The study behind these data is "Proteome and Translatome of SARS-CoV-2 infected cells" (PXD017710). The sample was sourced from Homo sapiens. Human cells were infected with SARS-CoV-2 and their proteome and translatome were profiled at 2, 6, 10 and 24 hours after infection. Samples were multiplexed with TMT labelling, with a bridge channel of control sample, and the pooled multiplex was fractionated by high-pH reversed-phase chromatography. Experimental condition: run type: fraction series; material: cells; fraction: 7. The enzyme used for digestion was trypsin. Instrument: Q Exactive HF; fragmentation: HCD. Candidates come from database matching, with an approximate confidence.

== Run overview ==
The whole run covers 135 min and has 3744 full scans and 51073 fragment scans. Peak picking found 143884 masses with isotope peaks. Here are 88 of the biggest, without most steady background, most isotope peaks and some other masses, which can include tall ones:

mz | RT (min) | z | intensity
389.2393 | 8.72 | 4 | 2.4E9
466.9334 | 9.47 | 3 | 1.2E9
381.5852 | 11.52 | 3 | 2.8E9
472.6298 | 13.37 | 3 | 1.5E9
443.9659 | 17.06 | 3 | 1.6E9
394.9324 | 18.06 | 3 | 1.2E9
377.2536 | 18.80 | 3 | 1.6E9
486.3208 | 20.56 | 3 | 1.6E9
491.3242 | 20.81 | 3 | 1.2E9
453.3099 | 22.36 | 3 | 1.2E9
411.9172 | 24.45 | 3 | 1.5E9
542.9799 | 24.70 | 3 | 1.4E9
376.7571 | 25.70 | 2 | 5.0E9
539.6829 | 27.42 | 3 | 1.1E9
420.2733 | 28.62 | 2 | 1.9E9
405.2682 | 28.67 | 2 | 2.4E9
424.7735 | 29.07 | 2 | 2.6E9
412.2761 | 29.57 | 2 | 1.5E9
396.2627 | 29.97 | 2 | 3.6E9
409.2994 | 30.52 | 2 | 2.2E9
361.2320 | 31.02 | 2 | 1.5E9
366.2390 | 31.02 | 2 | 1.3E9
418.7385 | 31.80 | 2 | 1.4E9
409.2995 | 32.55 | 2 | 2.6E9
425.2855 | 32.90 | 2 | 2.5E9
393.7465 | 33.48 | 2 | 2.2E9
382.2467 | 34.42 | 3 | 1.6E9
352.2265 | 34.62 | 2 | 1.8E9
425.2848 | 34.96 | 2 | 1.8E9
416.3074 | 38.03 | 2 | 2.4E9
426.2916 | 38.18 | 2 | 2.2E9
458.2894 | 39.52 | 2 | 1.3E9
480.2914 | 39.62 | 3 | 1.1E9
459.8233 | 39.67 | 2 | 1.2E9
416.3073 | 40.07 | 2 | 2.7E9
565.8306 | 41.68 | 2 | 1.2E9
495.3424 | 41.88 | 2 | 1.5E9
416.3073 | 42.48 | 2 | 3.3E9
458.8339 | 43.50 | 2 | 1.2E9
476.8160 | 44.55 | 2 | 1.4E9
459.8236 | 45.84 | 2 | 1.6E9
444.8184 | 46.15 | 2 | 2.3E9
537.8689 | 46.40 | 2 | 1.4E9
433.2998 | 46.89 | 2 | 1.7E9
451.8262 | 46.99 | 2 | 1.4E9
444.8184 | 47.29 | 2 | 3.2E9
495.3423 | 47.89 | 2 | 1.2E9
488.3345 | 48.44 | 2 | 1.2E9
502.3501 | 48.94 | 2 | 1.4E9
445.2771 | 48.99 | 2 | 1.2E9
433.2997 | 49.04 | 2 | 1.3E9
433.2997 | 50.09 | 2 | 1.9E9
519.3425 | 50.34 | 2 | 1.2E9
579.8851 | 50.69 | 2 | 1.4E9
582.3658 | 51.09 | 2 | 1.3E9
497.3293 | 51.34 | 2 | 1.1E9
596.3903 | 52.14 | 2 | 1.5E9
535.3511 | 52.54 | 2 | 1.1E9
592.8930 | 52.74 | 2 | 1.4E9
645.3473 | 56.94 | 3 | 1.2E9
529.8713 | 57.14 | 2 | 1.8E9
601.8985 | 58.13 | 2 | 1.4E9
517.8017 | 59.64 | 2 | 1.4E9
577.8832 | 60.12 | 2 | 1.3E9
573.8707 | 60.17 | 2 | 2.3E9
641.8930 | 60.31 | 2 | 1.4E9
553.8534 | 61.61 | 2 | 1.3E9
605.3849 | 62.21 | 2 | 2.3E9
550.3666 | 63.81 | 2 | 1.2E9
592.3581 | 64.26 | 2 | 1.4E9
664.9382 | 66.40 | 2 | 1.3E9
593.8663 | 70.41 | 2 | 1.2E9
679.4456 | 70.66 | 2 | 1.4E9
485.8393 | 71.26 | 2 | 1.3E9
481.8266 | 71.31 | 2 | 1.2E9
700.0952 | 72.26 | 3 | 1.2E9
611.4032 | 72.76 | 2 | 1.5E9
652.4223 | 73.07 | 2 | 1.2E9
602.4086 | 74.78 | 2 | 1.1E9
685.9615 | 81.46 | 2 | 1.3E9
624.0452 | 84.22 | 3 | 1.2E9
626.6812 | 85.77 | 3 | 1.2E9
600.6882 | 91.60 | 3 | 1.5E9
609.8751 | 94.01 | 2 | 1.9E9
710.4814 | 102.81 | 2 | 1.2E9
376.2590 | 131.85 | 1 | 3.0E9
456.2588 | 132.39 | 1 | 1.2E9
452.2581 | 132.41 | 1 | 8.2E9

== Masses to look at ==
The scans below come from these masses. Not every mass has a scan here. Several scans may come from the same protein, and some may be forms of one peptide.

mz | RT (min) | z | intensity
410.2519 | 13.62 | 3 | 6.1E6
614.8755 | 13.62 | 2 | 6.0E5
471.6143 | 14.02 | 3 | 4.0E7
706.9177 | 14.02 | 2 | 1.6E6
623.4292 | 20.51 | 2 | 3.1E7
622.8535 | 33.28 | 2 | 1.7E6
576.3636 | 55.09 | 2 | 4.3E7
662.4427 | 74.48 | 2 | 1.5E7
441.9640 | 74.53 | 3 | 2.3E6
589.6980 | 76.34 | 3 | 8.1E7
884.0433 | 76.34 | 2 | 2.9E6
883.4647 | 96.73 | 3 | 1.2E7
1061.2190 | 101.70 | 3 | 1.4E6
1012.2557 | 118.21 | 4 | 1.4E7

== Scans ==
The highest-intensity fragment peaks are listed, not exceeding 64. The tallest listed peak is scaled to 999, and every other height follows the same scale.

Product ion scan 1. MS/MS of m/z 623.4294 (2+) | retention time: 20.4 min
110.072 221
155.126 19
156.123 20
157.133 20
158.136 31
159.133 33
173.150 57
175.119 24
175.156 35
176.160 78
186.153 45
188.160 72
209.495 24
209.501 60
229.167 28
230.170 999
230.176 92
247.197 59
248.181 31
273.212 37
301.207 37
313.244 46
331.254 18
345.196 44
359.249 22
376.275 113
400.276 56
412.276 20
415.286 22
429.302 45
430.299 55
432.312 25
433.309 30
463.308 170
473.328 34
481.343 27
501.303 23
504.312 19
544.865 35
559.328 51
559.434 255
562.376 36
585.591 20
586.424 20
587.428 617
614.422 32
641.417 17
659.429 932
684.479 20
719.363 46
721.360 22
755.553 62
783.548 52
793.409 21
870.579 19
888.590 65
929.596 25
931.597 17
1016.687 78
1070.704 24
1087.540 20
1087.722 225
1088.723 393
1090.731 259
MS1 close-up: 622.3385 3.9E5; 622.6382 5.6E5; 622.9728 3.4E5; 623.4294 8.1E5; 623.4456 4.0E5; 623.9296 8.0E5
Assigned peaks: none made
Ranked matches: unidentified

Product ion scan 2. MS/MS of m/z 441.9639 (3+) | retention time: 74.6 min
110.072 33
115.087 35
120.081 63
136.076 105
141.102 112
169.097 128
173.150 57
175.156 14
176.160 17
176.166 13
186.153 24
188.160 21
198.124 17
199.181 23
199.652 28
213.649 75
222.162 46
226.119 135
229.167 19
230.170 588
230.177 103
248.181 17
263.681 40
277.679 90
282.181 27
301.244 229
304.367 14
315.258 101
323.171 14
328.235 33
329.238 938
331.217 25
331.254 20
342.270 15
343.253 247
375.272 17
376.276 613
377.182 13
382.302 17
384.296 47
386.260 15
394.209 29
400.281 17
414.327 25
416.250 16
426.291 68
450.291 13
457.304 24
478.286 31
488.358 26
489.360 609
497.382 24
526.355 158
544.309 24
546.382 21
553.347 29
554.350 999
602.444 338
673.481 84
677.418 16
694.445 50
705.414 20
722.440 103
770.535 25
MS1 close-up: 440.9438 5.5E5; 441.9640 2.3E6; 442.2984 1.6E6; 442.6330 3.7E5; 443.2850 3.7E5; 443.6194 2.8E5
Assigned peaks: 141.102 (int PA-CO), 169.097 (int PA), 198.124 (int PQ-CO), 226.119 (int PQ), 230.170 (cleaved tag), 282.181 (int PAI), 301.244 (a1), 323.171 (int PQP), 329.238 (b1), 376.276 (y1), 394.209 (int PQPA), 426.291 (b2), 489.360 (y2), 526.355 (a3), 554.350 (b3), 602.444 (y3), 673.481 (y4), 694.445 (a5), 705.414 (b5-NH3), 722.440 (b5), 770.535 (y5)
Ranked matches:
1) [+229.1629]-VPQPAILK[+229.1629], secure, 99%

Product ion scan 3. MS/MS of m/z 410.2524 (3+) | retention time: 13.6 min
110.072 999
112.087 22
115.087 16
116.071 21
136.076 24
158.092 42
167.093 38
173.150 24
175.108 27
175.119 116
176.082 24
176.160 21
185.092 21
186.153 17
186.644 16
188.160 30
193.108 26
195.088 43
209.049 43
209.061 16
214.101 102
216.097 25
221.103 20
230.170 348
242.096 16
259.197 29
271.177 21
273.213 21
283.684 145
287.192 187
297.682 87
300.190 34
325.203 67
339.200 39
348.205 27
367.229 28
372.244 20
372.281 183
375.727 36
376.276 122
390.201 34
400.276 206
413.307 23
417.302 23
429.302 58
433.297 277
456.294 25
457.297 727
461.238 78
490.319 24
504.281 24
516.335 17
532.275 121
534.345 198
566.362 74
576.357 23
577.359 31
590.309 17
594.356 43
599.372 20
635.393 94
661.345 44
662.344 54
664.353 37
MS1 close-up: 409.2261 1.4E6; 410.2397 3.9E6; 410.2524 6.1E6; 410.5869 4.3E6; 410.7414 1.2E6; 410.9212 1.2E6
Assigned peaks: 110.072 (imm(H)), 167.093 (int GH-CO), 195.088 (int GH), 230.170 (cleaved tag), 259.197 (a1), 287.192 (b1), 297.682 (b4++), 339.200 (b5-H2O++), 348.205 (b5++), 372.281 (a2), 376.276 (y1), 400.276 (b2), 429.302 (a3), 433.297 (y2), 457.297 (b3), 516.335 (y3-H2O), 534.345 (y3), 566.362 (a4), 594.356 (b4), 635.393 (y4)
Ranked matches:
1) [+229.1629]-GIGHTTGK[+229.1629], secure, 99%

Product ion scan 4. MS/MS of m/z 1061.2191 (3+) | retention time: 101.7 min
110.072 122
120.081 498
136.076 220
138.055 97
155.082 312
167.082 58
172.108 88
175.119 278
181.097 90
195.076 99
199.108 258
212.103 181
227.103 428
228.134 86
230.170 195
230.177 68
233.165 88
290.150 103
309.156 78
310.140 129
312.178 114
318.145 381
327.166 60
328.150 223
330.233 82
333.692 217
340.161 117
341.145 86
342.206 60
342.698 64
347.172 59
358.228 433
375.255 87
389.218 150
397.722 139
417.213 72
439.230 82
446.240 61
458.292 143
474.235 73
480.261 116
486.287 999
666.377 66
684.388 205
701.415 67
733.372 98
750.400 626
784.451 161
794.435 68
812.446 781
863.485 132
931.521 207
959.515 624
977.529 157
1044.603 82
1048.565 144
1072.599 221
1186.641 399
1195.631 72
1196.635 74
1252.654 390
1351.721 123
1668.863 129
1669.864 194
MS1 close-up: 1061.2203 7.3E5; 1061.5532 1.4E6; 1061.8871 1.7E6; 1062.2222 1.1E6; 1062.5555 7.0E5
Assigned peaks: 110.072 (imm(H)), 120.081 (imm(F)), 136.076 (imm(Y)), 155.082 (int PG), 175.119 (y1), 181.097 (int PT-H2O), 199.108 (int PT), 212.103 (int NP), 227.103 (int PE), 228.134 (int IN), 230.170 (cleaved tag), 309.156 (int QPT-H2O), 310.140 (int PET-H2O), 312.178 (y2), 318.145 (int PGY), 327.166 (int QPT), 328.150 (int PET), 330.233 (a1), 340.161 (int PNQ), 341.145 (int NPE), 358.228 (b1), 389.218 (int QFI), 417.213 (int PGYV), 439.230 (int NLPN), 446.240 (int FANL), 458.292 (a2), 474.235 (int PTQF), 486.287 (b2), 666.377 (b4-H2O), 684.388 (b4), 733.372 (y6-NH3), 750.400 (y6), 784.451 (a5), 794.435 (b5-H2O), 812.446 (b5), 863.485 (y7), 931.521 (a6), 959.515 (b6), 977.529 (y8), 1044.603 (a7), 1048.565 (y9), 1072.599 (b7), 1186.641 (b8), 1195.631 (y10), 1196.635 (y10 iso1), 1252.654 (y11), 1351.721 (y12), 1668.863 (y15), 1669.864 (y15 iso1)
Ranked matches:
1) [+229.1629]-QQPTQFINPETPGYVGFANLPNQVHR, secure, 99%

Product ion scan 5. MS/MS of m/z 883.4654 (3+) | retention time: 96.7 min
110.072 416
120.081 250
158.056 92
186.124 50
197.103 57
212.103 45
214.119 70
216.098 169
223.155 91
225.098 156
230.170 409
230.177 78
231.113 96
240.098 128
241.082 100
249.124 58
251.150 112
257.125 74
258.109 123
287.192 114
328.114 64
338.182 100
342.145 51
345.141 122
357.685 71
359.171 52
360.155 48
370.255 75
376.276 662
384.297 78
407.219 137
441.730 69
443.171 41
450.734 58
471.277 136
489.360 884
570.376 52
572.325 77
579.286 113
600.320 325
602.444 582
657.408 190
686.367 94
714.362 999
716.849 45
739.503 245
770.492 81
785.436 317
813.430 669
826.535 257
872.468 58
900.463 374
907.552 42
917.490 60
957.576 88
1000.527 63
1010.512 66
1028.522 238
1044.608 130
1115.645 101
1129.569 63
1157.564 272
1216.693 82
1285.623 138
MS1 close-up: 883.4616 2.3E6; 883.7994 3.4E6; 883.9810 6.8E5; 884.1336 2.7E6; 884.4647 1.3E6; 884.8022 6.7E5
Assigned peaks: 110.072 (imm(H)), 120.081 (imm(F)), 186.124 (int NV-CO), 197.103 (int SH-CO), 214.119 (int NV), 216.098 (int SQ), 223.155 (int HL-CO), 225.098 (int SH), 230.170 (cleaved tag), 231.113 (int FT-H2O), 240.098 (int QE-H2O), 249.124 (int FT), 251.150 (int HL), 258.109 (int QE), 287.192 (b1), 338.182 (int SHL), 345.141 (int SQE), 370.255 (y4++), 376.276 (y1), 443.171 (int SMSH), 471.277 (b3), 489.360 (y2), 572.325 (a4), 600.320 (b4), 602.444 (y3), 686.367 (a5), 714.362 (b5), 739.503 (y4), 785.436 (a6), 813.430 (b6), 826.535 (y5), 872.468 (a7), 900.463 (b7), 957.576 (y6), 1000.527 (a8), 1010.512 (b8-H2O), 1028.522 (b8), 1044.608 (y7), 1115.645 (y8), 1129.569 (a9), 1157.564 (b9), 1216.693 (y9), 1285.623 (b10)
Ranked matches:
1) [+229.1629]-GPSENVSQEQFTASMSHLLK[+229.1629], secure, 99%

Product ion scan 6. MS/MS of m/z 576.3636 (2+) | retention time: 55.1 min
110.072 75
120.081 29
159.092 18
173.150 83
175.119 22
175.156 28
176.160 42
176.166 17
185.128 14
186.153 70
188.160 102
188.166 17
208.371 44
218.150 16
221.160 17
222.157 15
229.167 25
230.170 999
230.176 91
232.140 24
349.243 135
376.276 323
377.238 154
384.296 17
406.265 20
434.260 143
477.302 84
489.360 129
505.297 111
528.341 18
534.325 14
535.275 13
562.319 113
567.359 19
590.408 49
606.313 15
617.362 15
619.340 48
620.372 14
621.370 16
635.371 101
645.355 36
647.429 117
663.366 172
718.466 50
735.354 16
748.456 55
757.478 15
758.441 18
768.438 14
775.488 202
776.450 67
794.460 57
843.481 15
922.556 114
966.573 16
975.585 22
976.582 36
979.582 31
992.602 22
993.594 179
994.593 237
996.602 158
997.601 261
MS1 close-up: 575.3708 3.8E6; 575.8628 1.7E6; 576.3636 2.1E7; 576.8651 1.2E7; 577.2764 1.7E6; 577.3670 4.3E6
Assigned peaks: 120.081 (imm(F)), 230.170 (cleaved tag), 349.243 (a1), 376.276 (y1), 377.238 (b1), 406.265 (a2), 434.260 (b2), 477.302 (a3), 489.360 (y2), 505.297 (b3), 534.325 (a4), 562.319 (b4), 567.359 (precursor-H2O++), 590.408 (y3), 635.371 (a5), 645.355 (b5-H2O), 647.429 (y4), 663.366 (b5), 718.466 (y5), 748.456 (a6), 757.478 (y6-H2O), 758.441 (b6-H2O), 775.488 (y6), 776.450 (b6)
Ranked matches:
1) [+229.1629]-FGAGTLK[+229.1629], secure, 99%

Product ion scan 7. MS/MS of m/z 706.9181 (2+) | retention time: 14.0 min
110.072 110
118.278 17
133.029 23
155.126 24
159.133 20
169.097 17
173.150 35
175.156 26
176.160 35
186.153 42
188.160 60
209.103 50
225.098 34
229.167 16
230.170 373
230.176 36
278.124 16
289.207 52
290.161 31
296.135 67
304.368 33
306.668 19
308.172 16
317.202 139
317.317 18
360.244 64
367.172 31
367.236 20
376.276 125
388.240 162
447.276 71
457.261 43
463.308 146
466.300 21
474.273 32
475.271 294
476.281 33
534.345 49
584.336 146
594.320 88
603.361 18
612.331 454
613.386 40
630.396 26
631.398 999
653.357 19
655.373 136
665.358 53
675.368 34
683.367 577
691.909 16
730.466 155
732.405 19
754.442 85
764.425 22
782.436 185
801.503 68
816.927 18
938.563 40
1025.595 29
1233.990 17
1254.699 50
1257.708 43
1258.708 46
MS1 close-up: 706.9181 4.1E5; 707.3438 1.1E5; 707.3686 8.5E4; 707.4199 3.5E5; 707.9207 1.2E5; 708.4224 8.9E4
Assigned peaks: 110.072 (imm(H)), 169.097 (int PA), 209.103 (int HA), 225.098 (int SH), 230.170 (cleaved tag), 278.124 (int ASH-H2O), 289.207 (a1), 296.135 (int ASH), 308.172 (int HAV), 317.202 (b1), 360.244 (a2), 367.172 (int ASHA), 376.276 (y1), 388.240 (b2), 447.276 (a3), 457.261 (b3-H2O), 463.308 (y2), 475.271 (b3), 534.345 (y3), 584.336 (a4), 594.320 (b4-H2O), 612.331 (b4), 613.386 (y4-H2O), 631.398 (y4), 655.373 (a5), 665.358 (b5-H2O), 683.367 (b5), 730.466 (y5), 754.442 (a6), 764.425 (b6-H2O), 782.436 (b6), 801.503 (y6), 938.563 (y7), 1025.595 (y8)
Ranked matches:
1) [+229.1629]-SASHAVPASK[+229.1629], secure, 99%

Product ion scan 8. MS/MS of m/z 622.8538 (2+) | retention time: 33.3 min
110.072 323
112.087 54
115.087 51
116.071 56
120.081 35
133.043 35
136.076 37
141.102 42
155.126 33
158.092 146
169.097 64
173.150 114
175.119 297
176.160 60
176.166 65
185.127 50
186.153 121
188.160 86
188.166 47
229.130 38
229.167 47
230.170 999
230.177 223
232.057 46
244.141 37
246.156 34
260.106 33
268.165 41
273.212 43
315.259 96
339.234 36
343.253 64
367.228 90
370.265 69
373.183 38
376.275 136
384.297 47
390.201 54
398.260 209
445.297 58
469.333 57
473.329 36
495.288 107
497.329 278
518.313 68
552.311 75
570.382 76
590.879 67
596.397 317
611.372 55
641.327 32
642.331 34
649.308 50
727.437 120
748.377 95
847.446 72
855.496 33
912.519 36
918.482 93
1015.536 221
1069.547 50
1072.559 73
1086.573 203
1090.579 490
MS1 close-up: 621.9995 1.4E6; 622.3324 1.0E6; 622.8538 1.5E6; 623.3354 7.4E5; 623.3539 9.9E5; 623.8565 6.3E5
Assigned peaks: 112.087 (imm(R-NH3)), 158.092 (y1-NH3), 175.119 (y1), 229.130 (y2-NH3), 230.170 (cleaved tag), 246.156 (y2), 370.265 (a2), 373.183 (y4-NH3), 398.260 (b2), 469.333 (a3), 497.329 (b3), 596.397 (b4), 649.308 (y6), 727.437 (b5), 748.377 (y7), 847.446 (y8), 855.496 (b6), 912.519 (b7), 918.482 (y9)
Ranked matches:
1) [+229.1629]-PAVVMQGSAR, secure, 99%

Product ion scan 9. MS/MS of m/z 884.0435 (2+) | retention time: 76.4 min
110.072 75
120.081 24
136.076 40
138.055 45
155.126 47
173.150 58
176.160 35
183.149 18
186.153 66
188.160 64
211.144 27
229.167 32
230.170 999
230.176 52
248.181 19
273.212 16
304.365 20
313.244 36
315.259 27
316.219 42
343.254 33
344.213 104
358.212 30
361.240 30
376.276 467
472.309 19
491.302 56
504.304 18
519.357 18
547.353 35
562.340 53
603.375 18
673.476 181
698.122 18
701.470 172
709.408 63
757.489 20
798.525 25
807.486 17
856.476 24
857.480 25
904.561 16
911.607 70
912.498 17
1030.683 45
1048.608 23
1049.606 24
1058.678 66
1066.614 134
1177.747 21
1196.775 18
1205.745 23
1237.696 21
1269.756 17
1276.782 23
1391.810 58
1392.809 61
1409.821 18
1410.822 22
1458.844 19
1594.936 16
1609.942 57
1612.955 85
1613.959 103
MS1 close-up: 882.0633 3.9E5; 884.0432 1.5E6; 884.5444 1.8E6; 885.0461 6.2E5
Assigned peaks: 120.081 (imm(F)), 183.149 (int PL-CO), 211.144 (int PL), 230.170 (cleaved tag), 316.219 (a1), 344.213 (b1), 358.212 (int PLF), 376.276 (y1), 491.302 (y2), 562.340 (y3), 603.375 (b6++), 673.476 (a2), 701.470 (b2), 709.408 (y4), 798.525 (b3), 856.476 (y5), 857.480 (y5 iso1), 911.607 (b4), 1030.683 (a5), 1048.608 (y7-H2O), 1049.606 (y7-H2O iso1), 1058.678 (b5), 1066.614 (y7), 1177.747 (a6), 1205.745 (b6), 1276.782 (b7), 1391.810 (b8), 1392.809 (b8 iso1)
Ranked matches:
1) [+229.1629]-NK[+229.1629]PLFFADK[+229.1629], secure, 99%

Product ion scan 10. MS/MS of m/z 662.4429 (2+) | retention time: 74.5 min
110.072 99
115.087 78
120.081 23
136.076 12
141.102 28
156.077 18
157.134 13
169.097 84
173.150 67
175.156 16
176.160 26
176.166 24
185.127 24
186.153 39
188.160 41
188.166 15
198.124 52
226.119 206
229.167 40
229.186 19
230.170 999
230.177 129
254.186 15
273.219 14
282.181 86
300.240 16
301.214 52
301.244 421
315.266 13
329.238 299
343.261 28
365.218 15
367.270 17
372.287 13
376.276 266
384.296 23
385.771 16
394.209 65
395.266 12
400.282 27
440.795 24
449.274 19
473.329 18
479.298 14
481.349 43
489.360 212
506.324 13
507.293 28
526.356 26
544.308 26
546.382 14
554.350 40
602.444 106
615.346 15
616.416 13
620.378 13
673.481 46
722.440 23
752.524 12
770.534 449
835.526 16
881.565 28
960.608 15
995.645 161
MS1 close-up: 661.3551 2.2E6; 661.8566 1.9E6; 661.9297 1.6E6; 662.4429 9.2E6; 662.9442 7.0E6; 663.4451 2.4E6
Same neutral mass as scan 2, in a different charge state and at about the same time. Shared peaks include scan 2's b1, b3, b5, y1, y2, y3, y4 and y5.
Assigned peaks: 141.102 (int PA-CO), 157.134 (int AI-CO), 169.097 (int PA), 185.127 (int AI), 198.124 (int PQ-CO), 226.119 (int PQ), 230.170 (cleaved tag), 282.181 (int PAI), 301.244 (a1), 329.238 (b1), 376.276 (y1), 385.771 (y5++), 394.209 (int PQPA), 395.266 (int PAIL), 489.360 (y2), 507.293 (int PQPAI), 526.356 (a3), 554.350 (b3), 602.444 (y3), 620.378 (int PQPAIL), 673.481 (y4), 722.440 (b5), 770.534 (y5), 835.526 (b6), 881.565 (y6-NH3), 995.645 (y7)
Ranked matches:
1) [+229.1629]-VPQPAILK[+229.1629], secure, 99%

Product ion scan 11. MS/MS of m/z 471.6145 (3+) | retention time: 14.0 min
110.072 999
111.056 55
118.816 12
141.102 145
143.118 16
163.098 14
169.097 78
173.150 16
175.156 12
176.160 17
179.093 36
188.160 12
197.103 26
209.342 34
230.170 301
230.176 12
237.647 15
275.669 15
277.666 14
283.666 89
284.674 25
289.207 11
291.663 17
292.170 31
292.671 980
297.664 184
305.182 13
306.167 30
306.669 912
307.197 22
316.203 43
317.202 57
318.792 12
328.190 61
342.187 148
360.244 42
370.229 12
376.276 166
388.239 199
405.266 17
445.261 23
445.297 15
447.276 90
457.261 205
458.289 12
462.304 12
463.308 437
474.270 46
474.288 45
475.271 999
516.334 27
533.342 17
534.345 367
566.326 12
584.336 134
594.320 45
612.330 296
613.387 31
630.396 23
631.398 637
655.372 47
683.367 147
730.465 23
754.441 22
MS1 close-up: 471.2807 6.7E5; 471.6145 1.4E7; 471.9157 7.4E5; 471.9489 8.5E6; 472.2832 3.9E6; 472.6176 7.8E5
Same neutral mass as scan 7, in a different charge state and at about the same time. Shared peaks include scan 7's b3, b4, b5, y1, y2, y3, y4 and y5.
Assigned peaks: 110.072 (imm(H)), 141.102 (int PA-CO), 169.097 (int PA), 230.170 (cleaved tag), 289.207 (a1), 297.664 (b4-H2O++), 306.669 (b4++), 307.197 (y4-H2O++), 316.203 (y4++), 317.202 (b1), 342.187 (b5++), 360.244 (a2), 370.229 (b2-H2O), 376.276 (y1), 388.239 (b2), 445.297 (y2-H2O), 447.276 (a3), 457.261 (b3-H2O), 463.308 (y2), 475.271 (b3), 516.334 (y3-H2O), 534.345 (y3), 584.336 (a4), 594.320 (b4-H2O), 612.330 (b4), 613.387 (y4-H2O), 631.398 (y4), 655.372 (a5), 683.367 (b5), 730.465 (y5)
Ranked matches:
1) [+229.1629]-SASHAVPASK[+229.1629], secure, 99%

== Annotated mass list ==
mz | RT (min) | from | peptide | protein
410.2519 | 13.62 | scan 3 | [+229.1629]-GIGHTTGK[+229.1629] | PPID
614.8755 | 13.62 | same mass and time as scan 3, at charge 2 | [+229.1629]-GIGHTTGK[+229.1629] | PPID
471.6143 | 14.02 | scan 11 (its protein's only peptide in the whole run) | [+229.1629]-SASHAVPASK[+229.1629] | OPA3 (rests on one peptide)
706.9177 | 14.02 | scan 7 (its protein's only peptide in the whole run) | [+229.1629]-SASHAVPASK[+229.1629] | OPA3 (rests on one peptide)
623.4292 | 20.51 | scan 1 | unlabelled | -
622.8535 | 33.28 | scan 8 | [+229.1629]-PAVVMQGSAR | POLR2A
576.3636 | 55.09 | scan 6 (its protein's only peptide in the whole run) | [+229.1629]-FGAGTLK[+229.1629] | RABL3 (rests on one peptide)
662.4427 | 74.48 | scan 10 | [+229.1629]-VPQPAILK[+229.1629] | POLR2A
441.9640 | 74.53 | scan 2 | [+229.1629]-VPQPAILK[+229.1629] | POLR2A
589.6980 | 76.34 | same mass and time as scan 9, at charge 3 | [+229.1629]-NK[+229.1629]PLFFADK[+229.1629] | ANXA6
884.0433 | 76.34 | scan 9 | [+229.1629]-NK[+229.1629]PLFFADK[+229.1629] | ANXA6
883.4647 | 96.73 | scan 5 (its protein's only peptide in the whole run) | [+229.1629]-GPSENVSQEQFTASMSHLLK[+229.1629] | MEAK7 (rests on one peptide)
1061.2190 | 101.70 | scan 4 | [+229.1629]-QQPTQFINPETPGYVGFANLPNQVHR | SEPTIN2
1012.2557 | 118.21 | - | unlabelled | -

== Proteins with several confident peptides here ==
- Scans 2, 8 and 10: 2 peptides of DNA-directed RNA polymerase II subunit RPB1 (POLR2A, P24928). These scans cover residues 262-271 and 574-581 of its 1970 residues.